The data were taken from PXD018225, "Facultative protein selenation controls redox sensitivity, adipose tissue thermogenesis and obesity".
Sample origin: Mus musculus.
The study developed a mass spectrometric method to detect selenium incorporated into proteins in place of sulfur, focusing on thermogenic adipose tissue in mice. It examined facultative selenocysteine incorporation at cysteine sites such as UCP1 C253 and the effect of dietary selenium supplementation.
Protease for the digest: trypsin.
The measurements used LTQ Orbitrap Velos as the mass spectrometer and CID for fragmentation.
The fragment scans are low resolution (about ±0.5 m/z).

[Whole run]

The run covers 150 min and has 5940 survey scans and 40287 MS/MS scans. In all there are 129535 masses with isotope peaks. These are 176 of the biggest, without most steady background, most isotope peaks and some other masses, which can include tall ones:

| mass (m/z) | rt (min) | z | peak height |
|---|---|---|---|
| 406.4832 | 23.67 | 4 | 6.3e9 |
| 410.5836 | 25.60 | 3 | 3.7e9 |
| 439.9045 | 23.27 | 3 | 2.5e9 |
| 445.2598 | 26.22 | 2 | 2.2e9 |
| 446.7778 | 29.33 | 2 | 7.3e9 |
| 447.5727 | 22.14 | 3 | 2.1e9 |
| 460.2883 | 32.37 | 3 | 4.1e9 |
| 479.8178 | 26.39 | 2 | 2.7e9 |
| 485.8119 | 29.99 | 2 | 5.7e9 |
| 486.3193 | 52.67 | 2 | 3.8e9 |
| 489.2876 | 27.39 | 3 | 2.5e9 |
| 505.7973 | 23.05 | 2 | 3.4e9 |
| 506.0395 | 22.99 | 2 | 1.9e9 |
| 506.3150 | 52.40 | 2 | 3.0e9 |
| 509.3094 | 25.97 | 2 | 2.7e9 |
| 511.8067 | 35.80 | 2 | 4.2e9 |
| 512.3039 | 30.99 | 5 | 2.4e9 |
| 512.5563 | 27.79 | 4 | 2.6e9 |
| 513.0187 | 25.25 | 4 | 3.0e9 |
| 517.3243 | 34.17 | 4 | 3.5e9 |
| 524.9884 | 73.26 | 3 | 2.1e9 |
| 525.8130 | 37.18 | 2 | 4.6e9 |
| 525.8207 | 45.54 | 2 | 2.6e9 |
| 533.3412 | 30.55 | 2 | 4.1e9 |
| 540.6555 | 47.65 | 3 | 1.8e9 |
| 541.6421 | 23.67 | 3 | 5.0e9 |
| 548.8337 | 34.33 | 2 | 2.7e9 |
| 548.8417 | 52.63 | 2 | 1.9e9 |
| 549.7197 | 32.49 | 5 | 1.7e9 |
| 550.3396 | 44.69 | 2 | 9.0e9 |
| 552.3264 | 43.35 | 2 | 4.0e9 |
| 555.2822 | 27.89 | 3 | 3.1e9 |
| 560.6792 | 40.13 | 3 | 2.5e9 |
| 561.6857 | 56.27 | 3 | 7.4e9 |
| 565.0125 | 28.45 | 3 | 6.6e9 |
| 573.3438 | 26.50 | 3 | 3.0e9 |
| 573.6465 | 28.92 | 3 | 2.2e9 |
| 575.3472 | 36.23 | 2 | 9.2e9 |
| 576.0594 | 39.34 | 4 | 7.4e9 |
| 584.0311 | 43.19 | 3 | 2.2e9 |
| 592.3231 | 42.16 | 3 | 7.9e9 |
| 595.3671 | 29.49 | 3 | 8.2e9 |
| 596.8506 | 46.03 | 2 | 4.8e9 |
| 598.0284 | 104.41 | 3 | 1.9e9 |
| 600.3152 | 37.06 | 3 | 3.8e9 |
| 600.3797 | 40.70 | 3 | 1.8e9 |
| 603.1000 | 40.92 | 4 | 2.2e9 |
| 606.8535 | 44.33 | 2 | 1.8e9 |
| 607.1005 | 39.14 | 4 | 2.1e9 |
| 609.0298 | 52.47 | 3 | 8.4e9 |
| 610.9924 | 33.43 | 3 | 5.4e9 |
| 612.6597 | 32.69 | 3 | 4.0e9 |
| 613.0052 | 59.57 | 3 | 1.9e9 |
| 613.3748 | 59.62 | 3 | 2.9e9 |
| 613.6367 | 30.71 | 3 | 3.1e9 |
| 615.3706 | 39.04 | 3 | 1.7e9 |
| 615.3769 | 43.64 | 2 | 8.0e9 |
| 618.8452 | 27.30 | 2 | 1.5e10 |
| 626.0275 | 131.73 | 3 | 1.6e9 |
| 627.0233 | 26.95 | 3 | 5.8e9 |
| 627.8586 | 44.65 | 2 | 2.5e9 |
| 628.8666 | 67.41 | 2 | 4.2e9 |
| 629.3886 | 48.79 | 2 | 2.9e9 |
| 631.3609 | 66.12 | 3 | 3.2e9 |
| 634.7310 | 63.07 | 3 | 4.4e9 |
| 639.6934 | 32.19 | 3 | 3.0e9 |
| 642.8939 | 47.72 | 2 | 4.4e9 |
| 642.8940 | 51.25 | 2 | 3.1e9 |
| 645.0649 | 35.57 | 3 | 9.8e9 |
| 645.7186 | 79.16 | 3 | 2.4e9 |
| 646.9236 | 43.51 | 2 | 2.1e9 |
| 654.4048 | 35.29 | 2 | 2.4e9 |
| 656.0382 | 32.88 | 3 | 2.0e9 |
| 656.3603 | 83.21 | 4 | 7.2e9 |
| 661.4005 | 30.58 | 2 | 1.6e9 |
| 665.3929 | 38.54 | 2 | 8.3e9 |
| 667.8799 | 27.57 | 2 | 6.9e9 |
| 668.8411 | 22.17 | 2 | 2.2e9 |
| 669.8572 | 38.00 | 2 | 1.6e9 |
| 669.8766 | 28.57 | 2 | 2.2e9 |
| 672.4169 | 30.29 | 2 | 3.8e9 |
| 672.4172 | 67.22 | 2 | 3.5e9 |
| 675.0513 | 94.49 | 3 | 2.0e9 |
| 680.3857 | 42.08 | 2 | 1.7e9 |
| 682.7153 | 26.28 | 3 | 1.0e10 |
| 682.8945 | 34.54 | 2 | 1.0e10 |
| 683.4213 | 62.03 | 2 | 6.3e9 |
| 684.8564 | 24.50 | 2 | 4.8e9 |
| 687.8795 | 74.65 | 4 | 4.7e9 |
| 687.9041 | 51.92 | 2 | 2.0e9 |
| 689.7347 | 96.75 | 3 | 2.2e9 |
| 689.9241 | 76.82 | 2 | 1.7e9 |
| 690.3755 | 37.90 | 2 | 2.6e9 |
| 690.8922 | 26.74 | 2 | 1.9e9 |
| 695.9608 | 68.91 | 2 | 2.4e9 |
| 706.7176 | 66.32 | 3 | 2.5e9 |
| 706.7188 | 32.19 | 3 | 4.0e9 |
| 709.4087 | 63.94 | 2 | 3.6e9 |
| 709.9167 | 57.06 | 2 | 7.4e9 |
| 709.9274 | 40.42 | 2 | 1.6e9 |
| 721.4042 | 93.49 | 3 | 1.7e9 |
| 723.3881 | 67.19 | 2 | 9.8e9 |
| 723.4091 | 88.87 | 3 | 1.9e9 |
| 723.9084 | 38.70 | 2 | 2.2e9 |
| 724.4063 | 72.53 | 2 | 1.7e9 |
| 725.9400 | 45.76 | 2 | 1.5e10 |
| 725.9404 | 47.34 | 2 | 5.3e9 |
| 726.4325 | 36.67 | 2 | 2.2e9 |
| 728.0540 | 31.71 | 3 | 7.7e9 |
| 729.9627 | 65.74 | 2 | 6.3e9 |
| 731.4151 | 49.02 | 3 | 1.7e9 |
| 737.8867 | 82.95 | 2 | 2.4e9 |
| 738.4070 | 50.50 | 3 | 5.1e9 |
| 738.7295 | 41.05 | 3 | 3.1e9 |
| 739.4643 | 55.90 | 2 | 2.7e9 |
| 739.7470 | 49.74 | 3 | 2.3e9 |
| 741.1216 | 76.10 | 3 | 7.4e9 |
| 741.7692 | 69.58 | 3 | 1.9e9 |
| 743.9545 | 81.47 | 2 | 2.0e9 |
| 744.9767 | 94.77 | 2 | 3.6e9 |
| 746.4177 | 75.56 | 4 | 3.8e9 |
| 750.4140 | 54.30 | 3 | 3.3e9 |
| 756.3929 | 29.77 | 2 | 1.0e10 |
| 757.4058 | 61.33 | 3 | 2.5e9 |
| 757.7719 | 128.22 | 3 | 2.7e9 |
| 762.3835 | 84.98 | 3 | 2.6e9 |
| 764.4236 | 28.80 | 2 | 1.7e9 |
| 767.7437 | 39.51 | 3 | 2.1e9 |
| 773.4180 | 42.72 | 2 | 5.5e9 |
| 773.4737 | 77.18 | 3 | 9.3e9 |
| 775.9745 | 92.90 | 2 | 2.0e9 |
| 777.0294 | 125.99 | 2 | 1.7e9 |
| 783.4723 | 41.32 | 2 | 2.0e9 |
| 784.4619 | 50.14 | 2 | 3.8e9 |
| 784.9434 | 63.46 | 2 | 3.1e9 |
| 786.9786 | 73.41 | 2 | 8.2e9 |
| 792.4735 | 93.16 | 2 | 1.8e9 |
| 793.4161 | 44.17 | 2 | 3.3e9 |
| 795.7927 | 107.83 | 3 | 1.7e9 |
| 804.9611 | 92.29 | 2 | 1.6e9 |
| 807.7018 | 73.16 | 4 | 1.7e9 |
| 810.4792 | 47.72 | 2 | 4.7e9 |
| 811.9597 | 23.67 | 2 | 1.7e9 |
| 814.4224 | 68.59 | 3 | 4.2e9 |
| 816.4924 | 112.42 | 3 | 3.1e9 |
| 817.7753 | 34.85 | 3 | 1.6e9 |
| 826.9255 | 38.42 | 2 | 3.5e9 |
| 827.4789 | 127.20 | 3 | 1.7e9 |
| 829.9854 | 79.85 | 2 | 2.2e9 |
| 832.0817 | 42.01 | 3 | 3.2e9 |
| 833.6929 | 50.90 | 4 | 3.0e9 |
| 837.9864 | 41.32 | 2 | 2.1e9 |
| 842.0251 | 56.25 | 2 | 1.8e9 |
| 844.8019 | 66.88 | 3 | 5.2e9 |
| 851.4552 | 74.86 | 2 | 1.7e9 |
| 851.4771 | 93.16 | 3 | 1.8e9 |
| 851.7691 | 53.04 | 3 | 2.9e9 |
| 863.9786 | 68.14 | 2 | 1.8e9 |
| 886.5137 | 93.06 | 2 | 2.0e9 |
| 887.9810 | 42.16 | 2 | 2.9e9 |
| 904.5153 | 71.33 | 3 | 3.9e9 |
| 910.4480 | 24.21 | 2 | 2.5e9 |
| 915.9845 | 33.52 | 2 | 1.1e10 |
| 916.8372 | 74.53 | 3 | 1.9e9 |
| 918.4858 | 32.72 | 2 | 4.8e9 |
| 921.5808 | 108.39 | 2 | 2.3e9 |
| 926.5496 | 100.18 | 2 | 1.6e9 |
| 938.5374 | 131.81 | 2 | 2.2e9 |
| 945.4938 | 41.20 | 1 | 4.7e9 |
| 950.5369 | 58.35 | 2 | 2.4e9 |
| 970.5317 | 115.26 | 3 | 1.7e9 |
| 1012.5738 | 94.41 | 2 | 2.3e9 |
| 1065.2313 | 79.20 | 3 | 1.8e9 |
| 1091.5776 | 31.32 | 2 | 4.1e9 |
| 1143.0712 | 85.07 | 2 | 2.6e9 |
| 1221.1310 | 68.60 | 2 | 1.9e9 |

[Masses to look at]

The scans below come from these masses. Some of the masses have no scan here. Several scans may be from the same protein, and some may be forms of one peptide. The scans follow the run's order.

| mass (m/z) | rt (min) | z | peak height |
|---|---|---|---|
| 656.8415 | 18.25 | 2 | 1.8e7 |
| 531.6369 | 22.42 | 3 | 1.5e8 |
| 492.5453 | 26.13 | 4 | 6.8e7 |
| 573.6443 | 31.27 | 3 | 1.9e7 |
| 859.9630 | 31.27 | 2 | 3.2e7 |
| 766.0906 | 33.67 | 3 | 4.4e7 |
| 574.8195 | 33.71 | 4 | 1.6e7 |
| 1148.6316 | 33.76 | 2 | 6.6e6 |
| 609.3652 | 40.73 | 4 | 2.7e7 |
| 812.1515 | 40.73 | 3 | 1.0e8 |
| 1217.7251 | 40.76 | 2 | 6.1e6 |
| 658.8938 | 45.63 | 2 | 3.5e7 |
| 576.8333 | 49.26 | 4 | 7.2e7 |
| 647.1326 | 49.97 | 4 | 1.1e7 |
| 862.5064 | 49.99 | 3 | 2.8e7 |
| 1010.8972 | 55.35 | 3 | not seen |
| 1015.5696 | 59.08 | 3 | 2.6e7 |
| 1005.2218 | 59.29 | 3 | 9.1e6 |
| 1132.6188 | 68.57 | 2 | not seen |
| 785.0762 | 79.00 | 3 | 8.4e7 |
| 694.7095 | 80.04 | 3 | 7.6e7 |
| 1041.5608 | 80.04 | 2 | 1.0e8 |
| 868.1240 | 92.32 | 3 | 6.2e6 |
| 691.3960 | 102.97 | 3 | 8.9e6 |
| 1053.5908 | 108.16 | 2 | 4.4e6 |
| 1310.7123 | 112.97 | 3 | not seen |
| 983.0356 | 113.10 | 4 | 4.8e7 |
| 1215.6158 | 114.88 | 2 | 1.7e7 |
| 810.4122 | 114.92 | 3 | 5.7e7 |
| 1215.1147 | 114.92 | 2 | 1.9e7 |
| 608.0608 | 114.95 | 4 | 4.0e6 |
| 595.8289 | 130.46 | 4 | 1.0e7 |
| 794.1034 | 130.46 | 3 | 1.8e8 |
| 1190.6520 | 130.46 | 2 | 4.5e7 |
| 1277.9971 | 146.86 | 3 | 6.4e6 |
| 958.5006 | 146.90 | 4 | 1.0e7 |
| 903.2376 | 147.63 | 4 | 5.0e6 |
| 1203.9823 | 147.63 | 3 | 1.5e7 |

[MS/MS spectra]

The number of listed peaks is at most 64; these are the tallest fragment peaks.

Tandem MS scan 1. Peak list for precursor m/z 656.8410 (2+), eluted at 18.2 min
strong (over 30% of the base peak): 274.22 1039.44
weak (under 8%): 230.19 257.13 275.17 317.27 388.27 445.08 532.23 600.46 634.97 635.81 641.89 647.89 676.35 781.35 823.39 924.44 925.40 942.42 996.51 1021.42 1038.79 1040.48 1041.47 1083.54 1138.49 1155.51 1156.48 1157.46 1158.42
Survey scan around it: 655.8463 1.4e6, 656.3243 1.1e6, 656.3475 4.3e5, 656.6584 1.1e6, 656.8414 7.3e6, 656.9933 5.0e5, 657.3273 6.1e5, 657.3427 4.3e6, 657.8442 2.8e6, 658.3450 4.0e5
Interpretation: [TMT6plex]-SAGSGSFTDVR
Certainty: 0.99
Also possible: none
From: Fibronectin (Fn1, P11276)
Annotated peaks: {"257.13": "y2-NH3+", "274.22": "y2+", "532.23": "b4+", "647.89": "p-H2O++", "676.35": "b6+", "823.39": "b7+", "924.44": "b8+", "925.40": "y9+", "996.51": "y10+", "1021.42": "b9-H2O+", "1039.44": "b9+", "1040.48": "b9+ isotope", "1138.49": "b10+"}

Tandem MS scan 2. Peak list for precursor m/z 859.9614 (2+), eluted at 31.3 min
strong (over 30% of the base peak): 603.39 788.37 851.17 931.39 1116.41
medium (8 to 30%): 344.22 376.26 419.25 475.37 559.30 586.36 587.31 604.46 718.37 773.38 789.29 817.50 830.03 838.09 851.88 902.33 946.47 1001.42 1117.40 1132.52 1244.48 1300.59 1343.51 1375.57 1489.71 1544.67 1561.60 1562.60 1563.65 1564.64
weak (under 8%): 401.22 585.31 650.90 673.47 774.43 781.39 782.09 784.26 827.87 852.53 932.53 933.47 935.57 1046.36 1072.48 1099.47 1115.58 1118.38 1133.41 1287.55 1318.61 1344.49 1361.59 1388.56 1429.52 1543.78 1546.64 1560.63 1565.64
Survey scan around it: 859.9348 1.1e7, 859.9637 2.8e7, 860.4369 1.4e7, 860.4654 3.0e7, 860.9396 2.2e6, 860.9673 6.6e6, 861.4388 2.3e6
Interpretation: [TMT6plex]-NGWGEEVDQVK[TMT6plex]
Certainty: 0.99
Also possible: none
From: Trinucleotide repeat-containing gene 6B protein (Tnrc6b, Q8BKI2)
Annotated peaks: {"344.22": "b1+", "376.26": "y1+", "401.22": "b2+", "475.37": "y2+", "559.30": "a3+", "585.31": "y3-H2O+", "586.36": "y3-NH3+", "603.39": "y3+", "604.46": "y3+ isotope", "650.90": "y9-H2O++", "718.37": "y4+", "773.38": "b5+", "774.43": "b5+ isotope", "817.50": "y5+", "851.17": "p-H2O++", "851.88": "p-NH3++", "902.33": "b6+", "946.47": "y6+", "1001.42": "b7+", "1099.47": "b8-NH3+", "1115.58": "y8-NH3+", "1116.41": "b8+", "1117.40": "b8+ isotope", "1132.52": "y8+", "1133.41": "y8+ isotope", "1244.48": "b9+", "1300.59": "y9-H2O+", "1318.61": "y9+", "1343.51": "b10+", "1344.49": "b10+ isotope", "1375.57": "y10+"}

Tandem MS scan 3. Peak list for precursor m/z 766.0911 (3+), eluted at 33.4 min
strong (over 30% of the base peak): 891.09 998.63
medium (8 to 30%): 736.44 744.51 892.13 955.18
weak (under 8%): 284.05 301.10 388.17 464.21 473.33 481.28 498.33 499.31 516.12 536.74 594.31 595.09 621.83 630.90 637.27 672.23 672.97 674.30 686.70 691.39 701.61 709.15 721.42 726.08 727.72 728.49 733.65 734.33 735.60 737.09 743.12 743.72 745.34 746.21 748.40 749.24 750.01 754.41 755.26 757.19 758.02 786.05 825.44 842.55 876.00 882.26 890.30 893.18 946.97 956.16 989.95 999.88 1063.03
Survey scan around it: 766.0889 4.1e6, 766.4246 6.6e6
Interpretation: NGESQPLVQTAVTNIDRPK[TMT6plex]
Certainty: 0.99
Also possible: none
From: Fibronectin (Fn1, P11276)
Annotated peaks: {"301.10": "b3+", "498.33": "b5-H2O+", "499.31": "b5-NH3+", "516.12": "b5+", "736.44": "y11++", "744.51": "y4+", "745.34": "y4+ isotope", "786.05": "y12++", "842.55": "y13++", "891.09": "y14++", "955.18": "y15++", "998.63": "y16++"}

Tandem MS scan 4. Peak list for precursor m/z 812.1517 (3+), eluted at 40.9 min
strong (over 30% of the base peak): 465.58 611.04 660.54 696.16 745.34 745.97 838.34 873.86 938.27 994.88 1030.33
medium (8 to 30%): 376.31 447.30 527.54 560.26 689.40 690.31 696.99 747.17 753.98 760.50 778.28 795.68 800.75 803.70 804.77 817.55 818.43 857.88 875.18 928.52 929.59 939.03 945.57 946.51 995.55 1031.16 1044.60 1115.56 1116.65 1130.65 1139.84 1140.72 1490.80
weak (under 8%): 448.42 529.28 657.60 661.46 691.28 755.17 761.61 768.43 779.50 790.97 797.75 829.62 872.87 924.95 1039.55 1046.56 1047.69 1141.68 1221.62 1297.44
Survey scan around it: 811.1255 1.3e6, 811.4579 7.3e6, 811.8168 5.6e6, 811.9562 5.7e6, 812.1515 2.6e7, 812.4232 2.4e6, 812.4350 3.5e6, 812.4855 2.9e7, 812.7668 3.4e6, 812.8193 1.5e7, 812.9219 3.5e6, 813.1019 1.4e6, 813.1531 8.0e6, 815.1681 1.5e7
Interpretation: [TMT6plex]-K[TMT6plex]INDQYVAVQGAELAK[TMT6plex]
Certainty: 0.99
Also possible: none
From: Transmembrane protein 168 (Tmem168, Q91VX9)
Annotated peaks: {"376.31": "y1+", "447.30": "y2+", "448.42": "y2+ isotope", "465.58": "b4++", "529.28": "b5++", "560.26": "y3+", "611.04": "b6++", "660.54": "b7++", "689.40": "y4+", "696.16": "b8++", "745.34": "b9++", "760.50": "y5+", "761.61": "y5+ isotope", "817.55": "y6+", "838.34": "b11++", "873.86": "b12++", "928.52": "y7-NH3+", "938.27": "b13++", "945.57": "y7+", "994.88": "b14++", "1030.33": "b15++", "1039.55": "b5-H2O+", "1044.60": "y8+", "1115.56": "y9+", "1116.65": "y9+ isotope"}

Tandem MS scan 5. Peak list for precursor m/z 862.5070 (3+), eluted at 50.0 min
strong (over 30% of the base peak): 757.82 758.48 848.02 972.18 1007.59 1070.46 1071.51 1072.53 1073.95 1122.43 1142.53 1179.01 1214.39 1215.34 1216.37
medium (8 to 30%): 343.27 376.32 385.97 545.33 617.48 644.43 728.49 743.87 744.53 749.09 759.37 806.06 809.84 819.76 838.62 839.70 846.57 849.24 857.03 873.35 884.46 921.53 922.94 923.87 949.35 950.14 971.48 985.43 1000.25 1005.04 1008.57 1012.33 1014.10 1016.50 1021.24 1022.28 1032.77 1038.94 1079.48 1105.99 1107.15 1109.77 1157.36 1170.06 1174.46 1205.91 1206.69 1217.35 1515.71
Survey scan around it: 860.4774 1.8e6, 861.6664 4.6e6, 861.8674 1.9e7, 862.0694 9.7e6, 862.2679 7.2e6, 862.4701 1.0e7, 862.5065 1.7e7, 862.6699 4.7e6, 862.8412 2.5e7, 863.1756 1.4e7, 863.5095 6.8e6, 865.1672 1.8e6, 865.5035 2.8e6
Interpretation: [TMT6plex]-LTTVC[Nethylmaleimide]PTSK[TMT6plex]PQTQGLAK[TMT6plex]
Certainty: 0.99
Also possible: none
From: Proto-oncogene tyrosine-protein kinase Src (Src, P05480)
Annotated peaks: {"343.27": "b1+", "376.32": "y1+", "545.33": "b3+", "617.48": "y4+", "644.43": "b4+", "757.82": "b9++", "758.48": "y10++", "846.57": "y6+", "971.48": "y13++", "985.43": "b13++", "1021.24": "y14++", "1070.46": "b7+", "1071.51": "y8+ or y15++", "1105.99": "b16++", "1122.43": "y16++", "1157.36": "b8+", "1515.71": "y10+"}

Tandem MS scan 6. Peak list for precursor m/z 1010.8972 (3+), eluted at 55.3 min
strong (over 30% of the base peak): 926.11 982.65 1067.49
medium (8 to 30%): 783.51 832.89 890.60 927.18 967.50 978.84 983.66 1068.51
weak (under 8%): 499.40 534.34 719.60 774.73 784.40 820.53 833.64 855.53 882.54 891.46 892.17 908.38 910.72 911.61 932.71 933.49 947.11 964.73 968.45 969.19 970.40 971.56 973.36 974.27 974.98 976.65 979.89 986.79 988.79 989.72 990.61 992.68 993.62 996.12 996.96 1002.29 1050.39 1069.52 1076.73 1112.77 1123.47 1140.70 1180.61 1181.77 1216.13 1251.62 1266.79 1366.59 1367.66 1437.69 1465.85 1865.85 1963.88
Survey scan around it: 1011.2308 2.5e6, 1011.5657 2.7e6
Interpretation: [TMT6plex]-TK[TMT6plex]TETITGFQVDAIPANGQTPVQR
Certainty: 0.90
Also possible: none
From: Fibronectin (Fn1, P11276)
Annotated peaks: {"499.40": "y4+", "534.34": "y10++", "783.51": "b10++", "832.89": "b11++", "890.60": "b12++ or y17-H2O++", "926.11": "b13++", "982.65": "b14++", "1050.39": "y10-NH3+", "1067.49": "y10+", "1068.51": "y10+ isotope", "1123.47": "b17++", "1180.61": "y11+", "1181.77": "y11+ isotope", "1216.13": "b19++", "1251.62": "y12+", "1266.79": "b20++", "1366.59": "y13+", "1367.66": "y13+ isotope", "1437.69": "b9+", "1465.85": "y14+", "1963.88": "b14+"}

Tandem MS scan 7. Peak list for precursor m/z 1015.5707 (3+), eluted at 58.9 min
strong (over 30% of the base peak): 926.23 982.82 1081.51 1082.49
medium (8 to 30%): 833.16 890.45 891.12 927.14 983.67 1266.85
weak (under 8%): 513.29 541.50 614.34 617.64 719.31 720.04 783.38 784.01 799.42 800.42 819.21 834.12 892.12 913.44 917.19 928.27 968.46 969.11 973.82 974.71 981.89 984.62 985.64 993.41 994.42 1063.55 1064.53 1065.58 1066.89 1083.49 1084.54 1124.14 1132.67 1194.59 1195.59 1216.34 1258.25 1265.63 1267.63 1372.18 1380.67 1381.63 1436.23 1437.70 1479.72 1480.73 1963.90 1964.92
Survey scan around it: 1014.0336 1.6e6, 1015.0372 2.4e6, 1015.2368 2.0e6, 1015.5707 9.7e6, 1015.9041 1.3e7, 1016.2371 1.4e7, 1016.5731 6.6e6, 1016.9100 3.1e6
Interpretation: unknown

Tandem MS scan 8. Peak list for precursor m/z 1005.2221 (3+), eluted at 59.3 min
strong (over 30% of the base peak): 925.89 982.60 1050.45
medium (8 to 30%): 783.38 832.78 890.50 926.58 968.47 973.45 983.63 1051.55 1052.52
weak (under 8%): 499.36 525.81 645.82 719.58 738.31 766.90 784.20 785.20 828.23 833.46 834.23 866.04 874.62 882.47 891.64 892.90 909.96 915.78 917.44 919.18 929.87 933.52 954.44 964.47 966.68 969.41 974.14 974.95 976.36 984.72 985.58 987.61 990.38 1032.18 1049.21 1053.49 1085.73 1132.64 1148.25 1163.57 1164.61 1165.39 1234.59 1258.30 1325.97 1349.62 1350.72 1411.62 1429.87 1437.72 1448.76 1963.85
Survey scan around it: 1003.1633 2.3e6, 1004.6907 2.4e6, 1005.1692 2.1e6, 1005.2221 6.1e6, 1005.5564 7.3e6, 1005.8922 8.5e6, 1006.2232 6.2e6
Interpretation: [TMT6plex]-TK[TMT6plex]TETITGFQVDAIPAN[Ammonia-loss]GQTPVQR
Certainty: 0.35
Also possible: none
From: Fibronectin (Fn1, P11276), if the peptide is right
Annotated peaks: {"525.81": "y10++", "645.82": "b8++", "719.58": "b9++", "783.38": "b10++", "832.78": "b11++", "890.50": "b12++ or a4+", "925.89": "b13++", "973.45": "b14-H2O++", "982.60": "b14++", "1050.45": "y10+", "1051.55": "y10+ isotope", "1132.64": "b6+", "1234.59": "y12+", "1258.30": "b20++", "1349.62": "y13+", "1350.72": "y13+ isotope", "1448.76": "y14+"}

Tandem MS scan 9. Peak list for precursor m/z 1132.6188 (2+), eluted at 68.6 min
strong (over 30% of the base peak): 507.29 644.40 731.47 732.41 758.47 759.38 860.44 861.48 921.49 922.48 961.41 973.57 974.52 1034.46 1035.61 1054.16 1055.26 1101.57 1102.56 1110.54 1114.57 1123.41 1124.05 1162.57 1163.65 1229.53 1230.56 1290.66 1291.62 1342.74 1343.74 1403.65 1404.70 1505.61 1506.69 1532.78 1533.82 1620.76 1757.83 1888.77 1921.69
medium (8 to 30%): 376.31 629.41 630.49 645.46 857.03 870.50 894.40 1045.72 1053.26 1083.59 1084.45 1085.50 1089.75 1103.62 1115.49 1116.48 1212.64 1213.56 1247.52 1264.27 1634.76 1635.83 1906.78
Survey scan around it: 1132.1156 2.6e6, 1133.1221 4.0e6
Interpretation: [TMT6plex]-LGTQEYLQQLESHMK[TMT6plex] isolated at M+1
Certainty: 0.45
Also possible: [TMT6plex]-LGTQEYLQQ[Deamidated]LESHMK[TMT6plex] (0.25); [TMT6plex]-LGTQEYLQ[Deamidated]QLESHMK[TMT6plex] (0.20); [TMT6plex]-LGTQ[Deamidated]EYLQQLESHMK[TMT6plex] (0.05)
From: Enhancer of mRNA-decapping protein 4 (Edc4, Q3UJB9)
Annotated peaks (top candidate): {"376.31": "y1+", "507.29": "y2+", "629.41": "b4+", "644.40": "y3+", "645.46": "y3+ isotope", "731.47": "y4+", "732.41": "y4+ isotope", "758.47": "b5+", "860.44": "y5+", "861.48": "y5+ isotope", "921.49": "b6+", "922.48": "b6+ isotope", "973.57": "y6+", "1034.46": "b7+", "1035.61": "b7+ isotope", "1083.59": "y7-H2O+", "1101.57": "y7+", "1102.56": "y7+ isotope", "1123.41": "p-H2O++", "1124.05": "p-NH3++", "1162.57": "b8+", "1212.64": "y8-NH3+", "1213.56": "y8-NH3+ isotope", "1229.53": "y8+", "1230.56": "y8+ isotope", "1290.66": "b9+", "1342.74": "y9+", "1343.74": "y9+ isotope", "1403.65": "b10+", "1505.61": "y10+", "1532.78": "b11+", "1634.76": "y11+"}

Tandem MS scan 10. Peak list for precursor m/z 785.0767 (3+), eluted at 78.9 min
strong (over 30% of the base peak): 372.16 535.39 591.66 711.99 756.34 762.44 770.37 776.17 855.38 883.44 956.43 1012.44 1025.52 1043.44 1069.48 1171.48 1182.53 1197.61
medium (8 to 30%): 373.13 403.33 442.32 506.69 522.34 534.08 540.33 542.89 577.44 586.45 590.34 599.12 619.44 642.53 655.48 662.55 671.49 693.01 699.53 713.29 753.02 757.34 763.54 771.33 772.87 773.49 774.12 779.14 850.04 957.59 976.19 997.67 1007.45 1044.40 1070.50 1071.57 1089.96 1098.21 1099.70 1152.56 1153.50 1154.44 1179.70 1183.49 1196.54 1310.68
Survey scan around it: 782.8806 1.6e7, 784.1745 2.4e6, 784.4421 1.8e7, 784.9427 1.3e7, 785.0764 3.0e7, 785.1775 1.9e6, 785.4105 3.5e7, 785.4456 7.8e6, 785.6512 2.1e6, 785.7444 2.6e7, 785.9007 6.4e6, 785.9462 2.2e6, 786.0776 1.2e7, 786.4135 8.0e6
Interpretation: [TMT6plex]-LC[Nethylmaleimide]AQLEGLQSTVTDHVER
Certainty: 0.99
Also possible: none
From: Enhancer of mRNA-decapping protein 4 (Edc4, Q3UJB9)
Annotated peaks: {"522.34": "y9++", "535.39": "b7++", "540.33": "y4+", "586.45": "y10++", "671.49": "y12++", "699.53": "b10++", "756.34": "y6+", "757.34": "y6+ isotope", "770.37": "b4+", "771.33": "b4+ isotope", "779.14": "p-H2O+++", "850.04": "b13++", "855.38": "y7+", "883.44": "b5+", "956.43": "y8+", "957.59": "y8+ isotope", "976.19": "b15++", "1012.44": "b6+", "1025.52": "b16++", "1043.44": "y9+", "1044.40": "y9+ isotope", "1069.48": "b7+", "1070.50": "b7+ isotope", "1089.96": "b17++", "1171.48": "y10+", "1182.53": "b8+", "1183.49": "b8+ isotope", "1310.68": "b9+"}

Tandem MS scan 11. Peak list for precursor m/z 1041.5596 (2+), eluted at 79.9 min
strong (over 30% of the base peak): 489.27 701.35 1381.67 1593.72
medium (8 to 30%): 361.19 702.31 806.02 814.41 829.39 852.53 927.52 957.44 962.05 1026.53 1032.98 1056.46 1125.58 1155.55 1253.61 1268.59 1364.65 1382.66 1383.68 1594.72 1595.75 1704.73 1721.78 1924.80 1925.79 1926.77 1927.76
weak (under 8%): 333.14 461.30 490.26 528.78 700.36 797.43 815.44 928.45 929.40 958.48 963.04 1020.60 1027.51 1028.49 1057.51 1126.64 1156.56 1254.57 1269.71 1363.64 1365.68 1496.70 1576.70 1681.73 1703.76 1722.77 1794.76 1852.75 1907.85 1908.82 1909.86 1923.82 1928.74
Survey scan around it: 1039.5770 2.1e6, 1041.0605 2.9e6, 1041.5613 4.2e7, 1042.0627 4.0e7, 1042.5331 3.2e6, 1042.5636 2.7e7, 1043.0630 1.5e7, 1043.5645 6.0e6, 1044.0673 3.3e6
Interpretation: [TMT6plex]-MQPDQQVVINC[Nethylmaleimide]AIIR
Certainty: 0.99
Also possible: none
From: Vasodilator-stimulated phosphoprotein (Vasp, P70460)
Annotated peaks: {"333.14": "a1+", "361.19": "b1+", "461.30": "a2+", "489.27": "b2+", "490.26": "b2+ isotope", "700.36": "y5+", "701.35": "b4+", "702.31": "b4+ isotope", "814.41": "y6+", "815.44": "y6+ isotope", "829.39": "b5+", "852.53": "y14-H2O++", "927.52": "y7+", "928.45": "y7+ isotope", "957.44": "b6+", "958.48": "b6+ isotope", "1026.53": "y8+", "1027.51": "y8+ isotope", "1056.46": "b7+", "1057.51": "b7+ isotope", "1125.58": "y9+", "1126.64": "y9+ isotope", "1155.55": "b8+", "1156.56": "b8+ isotope", "1253.61": "y10+", "1254.57": "y10+ isotope", "1268.59": "b9+", "1269.71": "b9+ isotope", "1363.64": "y11-H2O+", "1364.65": "b10-H2O+ or y11-NH3+", "1381.67": "y11+", "1496.70": "y12+", "1576.70": "y13-NH3+", "1593.72": "y13+", "1594.72": "y13+ isotope", "1681.73": "b12+", "1703.76": "y14-H2O+", "1704.73": "y14-NH3+", "1721.78": "y14+", "1722.77": "y14+ isotope", "1794.76": "b13+", "1907.85": "b14+", "1908.82": "b14+ isotope"}

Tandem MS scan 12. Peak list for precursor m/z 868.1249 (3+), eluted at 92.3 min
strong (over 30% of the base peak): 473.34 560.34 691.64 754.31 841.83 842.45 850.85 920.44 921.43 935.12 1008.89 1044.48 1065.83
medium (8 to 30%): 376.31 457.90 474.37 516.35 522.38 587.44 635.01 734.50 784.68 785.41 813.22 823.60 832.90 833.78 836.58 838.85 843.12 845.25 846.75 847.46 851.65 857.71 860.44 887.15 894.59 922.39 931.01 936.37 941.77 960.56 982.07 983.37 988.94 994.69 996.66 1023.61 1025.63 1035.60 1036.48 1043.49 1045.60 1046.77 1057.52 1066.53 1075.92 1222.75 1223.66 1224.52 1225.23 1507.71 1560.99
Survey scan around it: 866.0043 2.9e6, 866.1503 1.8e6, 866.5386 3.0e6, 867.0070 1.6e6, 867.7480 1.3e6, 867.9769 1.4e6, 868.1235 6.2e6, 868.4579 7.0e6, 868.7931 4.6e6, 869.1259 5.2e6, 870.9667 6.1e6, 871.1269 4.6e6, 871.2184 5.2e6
Interpretation: [TMT6plex]-NGDRIEEPQLWDWFNPK[TMT6plex]
Certainty: 0.99
Also possible: none
From: N-acetyllactosaminide alpha-1,3-galactosyltransferase (Ggta1, P23336)
Annotated peaks: {"376.31": "y1+", "457.90": "b6++", "473.34": "y2+", "474.37": "y2+ isotope", "516.35": "b3+", "522.38": "b7++", "587.44": "y3+", "635.01": "b9++", "691.64": "b10++", "734.50": "y4+", "784.68": "b11++", "785.41": "b5+", "841.83": "b12++", "845.25": "y11++", "920.44": "y5+", "935.12": "b13++", "1008.89": "b14++", "1025.63": "b7-H2O+", "1035.60": "y6+", "1036.48": "y6+ isotope", "1043.49": "b7+", "1044.48": "y14++", "1065.83": "b15++"}

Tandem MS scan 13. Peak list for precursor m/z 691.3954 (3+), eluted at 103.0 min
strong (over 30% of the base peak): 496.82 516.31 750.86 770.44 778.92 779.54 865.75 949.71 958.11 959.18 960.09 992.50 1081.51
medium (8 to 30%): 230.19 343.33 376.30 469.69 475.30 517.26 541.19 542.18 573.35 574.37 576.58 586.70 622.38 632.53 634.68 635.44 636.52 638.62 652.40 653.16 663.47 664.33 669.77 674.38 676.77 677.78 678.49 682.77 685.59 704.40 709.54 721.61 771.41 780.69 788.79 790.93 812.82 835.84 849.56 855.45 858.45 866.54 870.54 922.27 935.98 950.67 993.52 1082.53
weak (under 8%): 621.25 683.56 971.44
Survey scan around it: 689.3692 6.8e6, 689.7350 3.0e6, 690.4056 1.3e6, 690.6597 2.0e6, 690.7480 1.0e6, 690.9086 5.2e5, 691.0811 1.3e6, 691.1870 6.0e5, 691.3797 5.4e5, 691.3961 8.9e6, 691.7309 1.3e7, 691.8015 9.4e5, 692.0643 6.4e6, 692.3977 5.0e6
Interpretation: [TMT6plex]-ITEMPGIIK[TMT6plex]DLC[Nethylmaleimide]R
Certainty: 0.99
Also possible: none
From: DnaJ heat shock protein family (Hsp40) member C13 (Dnajc13, D4AFX7)
Annotated peaks: {"343.33": "b1+", "516.31": "y3+", "517.26": "y3+ isotope", "573.35": "b3+", "574.37": "b3+ isotope", "704.40": "b4+", "721.61": "b9++", "750.86": "y10++", "778.92": "b10++", "835.84": "b11++", "858.45": "b6+", "865.75": "y12++", "949.71": "b12++"}

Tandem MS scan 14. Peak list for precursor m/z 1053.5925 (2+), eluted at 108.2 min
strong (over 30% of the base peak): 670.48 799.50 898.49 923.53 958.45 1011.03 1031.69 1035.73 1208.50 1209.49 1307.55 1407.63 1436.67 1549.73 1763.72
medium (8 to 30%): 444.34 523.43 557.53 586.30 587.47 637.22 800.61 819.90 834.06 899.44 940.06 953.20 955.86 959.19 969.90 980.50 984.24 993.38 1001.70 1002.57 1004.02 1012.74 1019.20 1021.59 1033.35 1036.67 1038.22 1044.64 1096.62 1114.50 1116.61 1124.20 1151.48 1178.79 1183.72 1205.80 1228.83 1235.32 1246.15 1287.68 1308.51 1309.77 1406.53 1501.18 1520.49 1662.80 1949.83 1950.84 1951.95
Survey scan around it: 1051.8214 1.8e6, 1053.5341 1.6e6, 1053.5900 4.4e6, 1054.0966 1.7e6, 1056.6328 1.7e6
Interpretation: [TMT6plex]-LTLLEVGC[Nethylmaleimide]GTGANFK[TMT6plex]
Certainty: 0.99
Also possible: none
From: Methyltransferase hypoxia inducible domain containing 1 (Methig1, Q76I26)
Annotated peaks: {"444.34": "b2+", "523.43": "y2+", "557.53": "b3+", "637.22": "y3+", "670.48": "b4+", "799.50": "b5+", "800.61": "b5+ isotope", "898.49": "b6+", "899.44": "b6+ isotope", "923.53": "y7+", "1044.64": "p-H2O++", "1151.48": "y8+", "1183.72": "b8+", "1208.50": "y9+", "1209.49": "y9+ isotope", "1307.55": "y10+", "1308.51": "y10+ isotope", "1436.67": "y11+", "1549.73": "y12+", "1662.80": "y13+", "1763.72": "y14+"}

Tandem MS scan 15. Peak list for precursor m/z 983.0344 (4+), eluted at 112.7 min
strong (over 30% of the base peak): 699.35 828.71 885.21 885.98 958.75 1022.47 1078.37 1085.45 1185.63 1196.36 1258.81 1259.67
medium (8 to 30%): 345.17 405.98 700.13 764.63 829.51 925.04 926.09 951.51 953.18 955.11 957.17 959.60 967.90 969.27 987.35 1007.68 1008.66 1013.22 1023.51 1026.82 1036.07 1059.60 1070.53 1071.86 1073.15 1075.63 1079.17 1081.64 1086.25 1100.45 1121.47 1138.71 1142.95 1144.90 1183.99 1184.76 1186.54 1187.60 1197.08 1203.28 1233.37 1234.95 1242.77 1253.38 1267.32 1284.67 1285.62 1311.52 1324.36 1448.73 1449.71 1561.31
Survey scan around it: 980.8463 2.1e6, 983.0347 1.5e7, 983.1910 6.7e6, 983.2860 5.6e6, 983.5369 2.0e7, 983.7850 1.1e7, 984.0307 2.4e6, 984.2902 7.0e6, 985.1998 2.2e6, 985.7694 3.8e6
Interpretation: [TMT6plex]-DPQEPIMK[TMT6plex]EEIFGPVLTVYVYPDDK[TMT6plex]YR
Certainty: 0.90
Also possible: none
From: Delta-1-pyrroline-5-carboxylate dehydrogenase, mitochondrial (Aldh4a1, Q8CHT0)
Annotated peaks: {"345.17": "b1+", "405.98": "y4++", "699.35": "b4+", "828.71": "b10++", "885.21": "b11++", "958.75": "b12++", "987.35": "b13++", "1007.68": "y15++ or y21+++", "1022.47": "y6+", "1085.45": "b15++", "1185.63": "y7+", "1186.54": "y7+ isotope", "1284.67": "y8+"}

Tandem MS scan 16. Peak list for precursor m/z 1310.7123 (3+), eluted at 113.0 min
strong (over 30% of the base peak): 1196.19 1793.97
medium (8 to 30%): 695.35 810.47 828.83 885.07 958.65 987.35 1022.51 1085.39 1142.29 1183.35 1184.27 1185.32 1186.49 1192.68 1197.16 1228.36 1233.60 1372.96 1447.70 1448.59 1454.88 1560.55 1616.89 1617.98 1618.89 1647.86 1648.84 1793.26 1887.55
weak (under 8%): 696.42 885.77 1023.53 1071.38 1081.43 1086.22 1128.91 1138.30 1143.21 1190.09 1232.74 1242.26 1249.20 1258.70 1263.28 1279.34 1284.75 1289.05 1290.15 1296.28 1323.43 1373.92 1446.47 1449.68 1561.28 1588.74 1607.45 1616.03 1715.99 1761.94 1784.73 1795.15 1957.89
Interpretation: [TMT6plex]-DPQEPIMK[TMT6plex]EEIFGPVLTVYVYPDDK[TMT6plex]YR isolated at M+1
Certainty: 0.70
Also possible: [TMT6plex]-DPQ[Deamidated]EPIMK[TMT6plex]EEIFGPVLTVYVYPDDK[TMT6plex]YR (0.25)
From: Delta-1-pyrroline-5-carboxylate dehydrogenase, mitochondrial (Aldh4a1, Q8CHT0)
Annotated peaks (top candidate): {"695.35": "y3+", "810.47": "y4+", "828.83": "b10++", "885.07": "b11++", "958.65": "b12++", "987.35": "b13++", "1022.51": "y6+", "1085.39": "b15++", "1183.35": "b17-H2O++", "1232.74": "b18-H2O++", "1284.75": "y8+", "1323.43": "b19++", "1372.96": "b20++", "1447.70": "y9+", "1560.55": "b23++", "1616.03": "y23++", "1647.86": "y11+", "1648.84": "y11+ isotope", "1793.26": "y26++"}

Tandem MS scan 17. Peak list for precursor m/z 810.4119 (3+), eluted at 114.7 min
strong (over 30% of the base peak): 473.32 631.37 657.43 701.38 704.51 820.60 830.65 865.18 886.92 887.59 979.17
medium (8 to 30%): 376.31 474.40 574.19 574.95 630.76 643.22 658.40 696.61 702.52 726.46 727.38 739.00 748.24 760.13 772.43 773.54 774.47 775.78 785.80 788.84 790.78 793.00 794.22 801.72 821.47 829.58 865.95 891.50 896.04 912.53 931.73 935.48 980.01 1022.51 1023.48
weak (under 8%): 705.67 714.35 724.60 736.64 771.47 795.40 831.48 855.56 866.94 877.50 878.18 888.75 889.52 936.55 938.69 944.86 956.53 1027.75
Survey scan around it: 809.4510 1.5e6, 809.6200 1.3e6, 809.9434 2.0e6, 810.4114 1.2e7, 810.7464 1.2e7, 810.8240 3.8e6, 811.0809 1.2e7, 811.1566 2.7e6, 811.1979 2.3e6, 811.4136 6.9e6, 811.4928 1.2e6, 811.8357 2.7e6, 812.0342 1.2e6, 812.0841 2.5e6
Interpretation: [TMT6plex]-GDPQVYEELFSYAC[Nethylmaleimide]PK[TMT6plex]
Certainty: 0.90
Also possible: none
From: Eukaryotic translation initiation factor 3 subunit L (Eif3l, Q8QZY1)
Annotated peaks: {"376.31": "y1+", "473.32": "y2+", "474.40": "y2+ isotope", "574.19": "b8++", "630.76": "b9++", "701.38": "y3+", "702.52": "y3+ isotope", "704.51": "b10++", "726.46": "b5+", "739.00": "b11-H2O++", "748.24": "b11++", "772.43": "y4+", "820.60": "b12-H2O++", "829.58": "b12++", "865.18": "b13++", "889.52": "b6+", "935.48": "y5+", "936.55": "y5+ isotope", "979.17": "b14++", "1022.51": "y6+", "1023.48": "y6+ isotope", "1027.75": "b15++"}

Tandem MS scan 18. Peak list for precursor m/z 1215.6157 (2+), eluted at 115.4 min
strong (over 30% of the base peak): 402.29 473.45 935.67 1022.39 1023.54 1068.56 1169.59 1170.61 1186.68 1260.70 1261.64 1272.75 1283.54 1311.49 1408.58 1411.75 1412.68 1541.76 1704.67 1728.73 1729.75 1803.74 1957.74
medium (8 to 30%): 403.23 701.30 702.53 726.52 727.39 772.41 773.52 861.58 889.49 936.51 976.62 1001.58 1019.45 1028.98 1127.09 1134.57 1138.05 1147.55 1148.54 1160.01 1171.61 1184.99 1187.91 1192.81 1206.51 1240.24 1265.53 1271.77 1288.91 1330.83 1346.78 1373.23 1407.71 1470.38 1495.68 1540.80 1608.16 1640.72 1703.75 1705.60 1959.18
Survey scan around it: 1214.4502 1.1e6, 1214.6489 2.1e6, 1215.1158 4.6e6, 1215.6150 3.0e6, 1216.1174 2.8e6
Interpretation: [TMT6plex]-GDPQVYEELFSYAC[Nethylmaleimide]PK[TMT6plex] isolated at M+1
Certainty: 0.95
Also possible: none
From: Eukaryotic translation initiation factor 3 subunit L (Eif3l, Q8QZY1)
Annotated peaks: {"402.29": "b2+", "403.23": "b2+ isotope", "473.45": "y2+", "701.30": "y3+", "726.52": "b5+", "772.41": "y4+", "773.52": "y4+ isotope", "861.58": "a6+", "889.49": "b6+", "935.67": "y5+", "936.51": "y5+ isotope", "1001.58": "b7-NH3+", "1022.39": "y6+", "1147.55": "b8+", "1169.59": "y7+", "1260.70": "b9+", "1261.64": "b9+ isotope", "1407.71": "b10+", "1411.75": "y9+", "1412.68": "y9+ isotope", "1540.80": "y10+", "1640.72": "b12-NH3+", "1703.75": "y11+", "1728.73": "b13+"}

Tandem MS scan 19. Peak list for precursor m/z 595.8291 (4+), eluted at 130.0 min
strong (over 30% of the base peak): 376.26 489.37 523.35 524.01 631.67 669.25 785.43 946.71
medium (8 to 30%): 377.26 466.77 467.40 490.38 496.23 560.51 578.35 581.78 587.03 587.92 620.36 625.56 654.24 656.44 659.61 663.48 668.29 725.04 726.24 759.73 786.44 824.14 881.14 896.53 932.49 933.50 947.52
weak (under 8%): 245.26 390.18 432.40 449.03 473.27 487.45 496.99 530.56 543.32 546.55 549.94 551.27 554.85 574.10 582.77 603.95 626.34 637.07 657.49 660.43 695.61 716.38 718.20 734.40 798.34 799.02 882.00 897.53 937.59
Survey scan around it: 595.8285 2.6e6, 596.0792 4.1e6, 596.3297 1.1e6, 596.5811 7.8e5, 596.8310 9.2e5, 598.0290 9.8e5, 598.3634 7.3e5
Interpretation: [TMT6plex]-AELLEFLESQQENMIK[TMT6plex]
Certainty: 0.99
Also possible: none
From: DnaJ heat shock protein family (Hsp40) member C13 (Dnajc13, D4AFX7)
Annotated peaks: {"245.26": "y2++", "376.26": "y1+", "377.26": "y1+ isotope", "466.77": "b6++", "489.37": "y2+", "490.38": "y2+ isotope", "496.23": "y6++", "523.35": "b7++", "543.32": "b3+", "560.51": "y7++", "603.95": "y8++", "620.36": "y3+", "631.67": "b9++", "656.44": "b4+", "657.49": "b4+ isotope", "668.29": "y9++", "725.04": "y10++", "734.40": "y4+", "759.73": "b11++", "785.43": "b5+", "786.44": "b5+ isotope", "798.34": "y11++", "824.14": "b12++", "881.14": "b13++", "932.49": "b6+", "933.50": "b6+ isotope", "946.71": "b14++"}

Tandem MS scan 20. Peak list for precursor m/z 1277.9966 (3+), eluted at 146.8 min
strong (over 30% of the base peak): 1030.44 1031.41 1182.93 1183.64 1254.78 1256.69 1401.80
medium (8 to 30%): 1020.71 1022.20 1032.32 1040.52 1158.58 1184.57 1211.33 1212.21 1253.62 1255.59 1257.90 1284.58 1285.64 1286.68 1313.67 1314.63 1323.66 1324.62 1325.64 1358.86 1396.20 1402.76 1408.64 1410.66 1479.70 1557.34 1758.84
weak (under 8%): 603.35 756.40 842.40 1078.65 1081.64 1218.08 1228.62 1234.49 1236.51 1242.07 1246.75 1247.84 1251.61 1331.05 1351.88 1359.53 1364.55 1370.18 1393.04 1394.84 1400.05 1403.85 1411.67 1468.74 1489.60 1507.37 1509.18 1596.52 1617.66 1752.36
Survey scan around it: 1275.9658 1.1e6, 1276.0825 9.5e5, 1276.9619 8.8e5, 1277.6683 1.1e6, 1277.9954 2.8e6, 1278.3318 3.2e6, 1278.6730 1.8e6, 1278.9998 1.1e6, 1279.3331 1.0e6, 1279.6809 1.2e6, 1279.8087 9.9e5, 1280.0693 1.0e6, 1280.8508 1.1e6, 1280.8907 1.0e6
Interpretation: [TMT6plex]-LGRFC[Nethylmaleimide]GTFRPAPVVAPGNQVTLRM[Oxidation]TTDEGTGGR
Certainty: 0.25
Also possible: [TMT6plex]-SPPMEMQPPVSPQQSEC[Nethylmaleimide]NPVGALQELVVQK[TMT6plex] isolated at M+1 (0.10)
Annotated peaks (top candidate): {"1040.52": "y10+", "1236.51": "b8+", "1253.62": "b21-NH3++ or b21-H2O++", "1410.66": "y13+", "1411.67": "y13+ isotope", "1489.60": "b10+"}

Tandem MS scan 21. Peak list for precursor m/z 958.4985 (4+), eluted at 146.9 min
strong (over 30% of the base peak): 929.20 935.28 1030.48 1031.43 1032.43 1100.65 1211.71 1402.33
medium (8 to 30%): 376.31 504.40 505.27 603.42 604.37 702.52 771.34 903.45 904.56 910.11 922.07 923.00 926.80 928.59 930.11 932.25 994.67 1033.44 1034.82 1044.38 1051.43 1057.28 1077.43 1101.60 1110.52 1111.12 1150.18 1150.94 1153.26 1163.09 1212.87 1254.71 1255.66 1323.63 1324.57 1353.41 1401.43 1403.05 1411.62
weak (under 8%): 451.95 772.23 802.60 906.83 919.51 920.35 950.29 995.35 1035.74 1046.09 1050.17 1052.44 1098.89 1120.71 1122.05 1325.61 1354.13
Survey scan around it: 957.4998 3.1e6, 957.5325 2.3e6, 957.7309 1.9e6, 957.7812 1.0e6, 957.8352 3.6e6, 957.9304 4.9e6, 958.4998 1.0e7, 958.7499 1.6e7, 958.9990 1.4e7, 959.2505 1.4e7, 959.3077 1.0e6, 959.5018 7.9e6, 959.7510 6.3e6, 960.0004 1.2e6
Interpretation: [TMT6plex]-SPPMEMQPPVSPQQSEC[Nethylmaleimide]NPVGALQELVVQK[TMT6plex]
Certainty: 0.90
Also possible: none
From: RISC-loading complex subunit TARBP2 (Tarbp2, P97473)
Annotated peaks: {"376.31": "y1+", "451.95": "b6++", "504.40": "y2+", "505.27": "y2+ isotope", "603.42": "y3+", "702.52": "y4+", "771.34": "b5+", "772.23": "b5+ isotope", "926.80": "y14++ or y6-H2O+", "1030.48": "b7+", "1031.43": "b7+ isotope", "1034.82": "y16++", "1098.89": "y17++", "1110.52": "b8-NH3+", "1163.09": "y18++", "1254.71": "y20++", "1323.63": "b10+ or b22++", "1401.43": "y23++"}

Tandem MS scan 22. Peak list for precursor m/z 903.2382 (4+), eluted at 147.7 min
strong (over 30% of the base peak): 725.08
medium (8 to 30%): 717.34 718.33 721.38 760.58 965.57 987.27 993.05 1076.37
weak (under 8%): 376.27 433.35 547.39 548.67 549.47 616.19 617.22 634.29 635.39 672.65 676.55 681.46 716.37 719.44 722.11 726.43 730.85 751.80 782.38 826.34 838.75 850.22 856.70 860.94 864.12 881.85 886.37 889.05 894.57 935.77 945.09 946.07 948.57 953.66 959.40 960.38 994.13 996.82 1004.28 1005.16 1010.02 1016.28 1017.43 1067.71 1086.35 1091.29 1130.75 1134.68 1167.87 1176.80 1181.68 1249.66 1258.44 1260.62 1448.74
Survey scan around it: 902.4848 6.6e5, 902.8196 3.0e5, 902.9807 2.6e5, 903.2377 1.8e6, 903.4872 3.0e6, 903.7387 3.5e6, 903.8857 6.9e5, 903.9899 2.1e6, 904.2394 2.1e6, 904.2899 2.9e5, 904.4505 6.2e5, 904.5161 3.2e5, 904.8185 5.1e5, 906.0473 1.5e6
Interpretation: [TMT6plex]-VGEMAPPNAYTVTDLVEYSIIIEQLSNGK[TMT6plex]
Certainty: 0.90
Also possible: none
From: Dolichyl-diphosphooligosaccharide--protein glycosyltransferase 48 kDa subunit (Ddost, O54734)
Annotated peaks: {"376.27": "y1+", "433.35": "y2+", "547.39": "y3+", "634.29": "y4+", "635.39": "y4+ isotope", "717.34": "b5+", "718.33": "b5+ isotope", "1076.37": "y17++"}

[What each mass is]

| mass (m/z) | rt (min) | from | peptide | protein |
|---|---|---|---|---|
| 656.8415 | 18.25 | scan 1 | [TMT6plex]-SAGSGSFTDVR | Fn1 |
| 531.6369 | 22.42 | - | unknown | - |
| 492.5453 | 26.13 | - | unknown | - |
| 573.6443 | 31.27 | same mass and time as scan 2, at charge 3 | [TMT6plex]-NGWGEEVDQVK[TMT6plex] | Tnrc6b |
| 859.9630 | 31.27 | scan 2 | [TMT6plex]-NGWGEEVDQVK[TMT6plex] | Tnrc6b |
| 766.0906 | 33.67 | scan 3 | NGESQPLVQTAVTNIDRPK[TMT6plex] | Fn1 |
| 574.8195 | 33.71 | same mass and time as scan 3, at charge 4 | NGESQPLVQTAVTNIDRPK[TMT6plex] | Fn1 |
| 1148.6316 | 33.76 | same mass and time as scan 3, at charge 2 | NGESQPLVQTAVTNIDRPK[TMT6plex] | Fn1 |
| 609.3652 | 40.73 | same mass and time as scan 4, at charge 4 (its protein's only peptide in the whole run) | [TMT6plex]-K[TMT6plex]INDQYVAVQGAELAK[TMT6plex] | Tmem168 (rests on one peptide) |
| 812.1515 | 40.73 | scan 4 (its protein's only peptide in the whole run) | [TMT6plex]-K[TMT6plex]INDQYVAVQGAELAK[TMT6plex] | Tmem168 (rests on one peptide) |
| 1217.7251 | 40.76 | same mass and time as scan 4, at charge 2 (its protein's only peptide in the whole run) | [TMT6plex]-K[TMT6plex]INDQYVAVQGAELAK[TMT6plex] | Tmem168 (rests on one peptide) |
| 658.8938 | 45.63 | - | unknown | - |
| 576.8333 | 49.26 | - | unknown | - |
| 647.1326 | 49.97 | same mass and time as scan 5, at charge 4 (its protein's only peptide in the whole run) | [TMT6plex]-LTTVC[Nethylmaleimide]PTSK[TMT6plex]PQTQGLAK[TMT6plex] | Src (rests on one peptide) |
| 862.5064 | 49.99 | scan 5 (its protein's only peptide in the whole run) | [TMT6plex]-LTTVC[Nethylmaleimide]PTSK[TMT6plex]PQTQGLAK[TMT6plex] | Src (rests on one peptide) |
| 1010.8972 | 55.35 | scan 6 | [TMT6plex]-TK[TMT6plex]TETITGFQVDAIPANGQTPVQR | Fn1 |
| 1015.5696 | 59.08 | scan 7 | unknown | - |
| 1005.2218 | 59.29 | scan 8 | [TMT6plex]-TK[TMT6plex]TETITGFQVDAIPAN[Ammonia-loss]GQTPVQR (only a guess) | Fn1, if the peptide is right |
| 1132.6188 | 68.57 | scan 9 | [TMT6plex]-LGTQEYLQQLESHMK[TMT6plex] isolated at M+1 (uncertain) | Edc4 |
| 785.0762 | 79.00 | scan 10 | [TMT6plex]-LC[Nethylmaleimide]AQLEGLQSTVTDHVER | Edc4 |
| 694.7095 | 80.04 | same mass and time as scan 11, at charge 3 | [TMT6plex]-MQPDQQVVINC[Nethylmaleimide]AIIR | Vasp |
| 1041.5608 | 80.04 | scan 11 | [TMT6plex]-MQPDQQVVINC[Nethylmaleimide]AIIR | Vasp |
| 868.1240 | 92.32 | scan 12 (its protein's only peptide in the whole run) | [TMT6plex]-NGDRIEEPQLWDWFNPK[TMT6plex] | Ggta1 (rests on one peptide) |
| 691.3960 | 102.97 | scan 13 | [TMT6plex]-ITEMPGIIK[TMT6plex]DLC[Nethylmaleimide]R | Dnajc13 |
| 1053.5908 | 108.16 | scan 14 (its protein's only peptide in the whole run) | [TMT6plex]-LTLLEVGC[Nethylmaleimide]GTGANFK[TMT6plex] | Methig1 (rests on one peptide) |
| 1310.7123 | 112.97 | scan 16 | [TMT6plex]-DPQEPIMK[TMT6plex]EEIFGPVLTVYVYPDDK[TMT6plex]YR isolated at M+1 (uncertain) | Aldh4a1 |
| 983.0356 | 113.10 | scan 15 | [TMT6plex]-DPQEPIMK[TMT6plex]EEIFGPVLTVYVYPDDK[TMT6plex]YR | Aldh4a1 |
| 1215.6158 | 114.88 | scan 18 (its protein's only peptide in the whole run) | [TMT6plex]-GDPQVYEELFSYAC[Nethylmaleimide]PK[TMT6plex] isolated at M+1 | Eif3l (rests on one peptide) |
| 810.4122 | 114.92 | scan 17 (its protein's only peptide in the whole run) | [TMT6plex]-GDPQVYEELFSYAC[Nethylmaleimide]PK[TMT6plex] | Eif3l (rests on one peptide) |
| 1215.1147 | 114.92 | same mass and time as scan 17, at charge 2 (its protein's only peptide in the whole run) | [TMT6plex]-GDPQVYEELFSYAC[Nethylmaleimide]PK[TMT6plex] | Eif3l (rests on one peptide) |
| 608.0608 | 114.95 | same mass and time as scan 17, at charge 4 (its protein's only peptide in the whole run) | [TMT6plex]-GDPQVYEELFSYAC[Nethylmaleimide]PK[TMT6plex] | Eif3l (rests on one peptide) |
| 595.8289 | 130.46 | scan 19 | [TMT6plex]-AELLEFLESQQENMIK[TMT6plex] | Dnajc13 |
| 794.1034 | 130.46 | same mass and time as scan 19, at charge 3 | [TMT6plex]-AELLEFLESQQENMIK[TMT6plex] | Dnajc13 |
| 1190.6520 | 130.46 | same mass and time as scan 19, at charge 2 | [TMT6plex]-AELLEFLESQQENMIK[TMT6plex] | Dnajc13 |
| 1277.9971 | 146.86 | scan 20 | [TMT6plex]-LGRFC[Nethylmaleimide]GTFRPAPVVAPGNQVTLRM[Oxidation]TTDEGTGGR (only a guess) | - |
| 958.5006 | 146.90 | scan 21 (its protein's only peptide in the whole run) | [TMT6plex]-SPPMEMQPPVSPQQSEC[Nethylmaleimide]NPVGALQELVVQK[TMT6plex] | Tarbp2 (rests on one peptide) |
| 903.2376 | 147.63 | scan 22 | [TMT6plex]-VGEMAPPNAYTVTDLVEYSIIIEQLSNGK[TMT6plex] | Ddost |
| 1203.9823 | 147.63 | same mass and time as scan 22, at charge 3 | [TMT6plex]-VGEMAPPNAYTVTDLVEYSIIIEQLSNGK[TMT6plex] | Ddost |

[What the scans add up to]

- Scans 1, 3 and 6: 3 peptides of Fibronectin (Fn1, P11276). These scans cover residues 280-290, 1708-1726 and 1926-1949 of its 2477 residues. Scan 8 may belong here too.
- Scans 9 and 10: 2 peptides of Enhancer of mRNA-decapping protein 4 (Edc4, Q3UJB9). These scans cover residues 980-997 and 1148-1162 of its 1406 residues.
- Scans 13 and 19: 2 peptides of DnaJ heat shock protein family (Hsp40) member C13 (Dnajc13, D4AFX7). These scans cover residues 1499-1511 and 1655-1670 of its 2248 residues.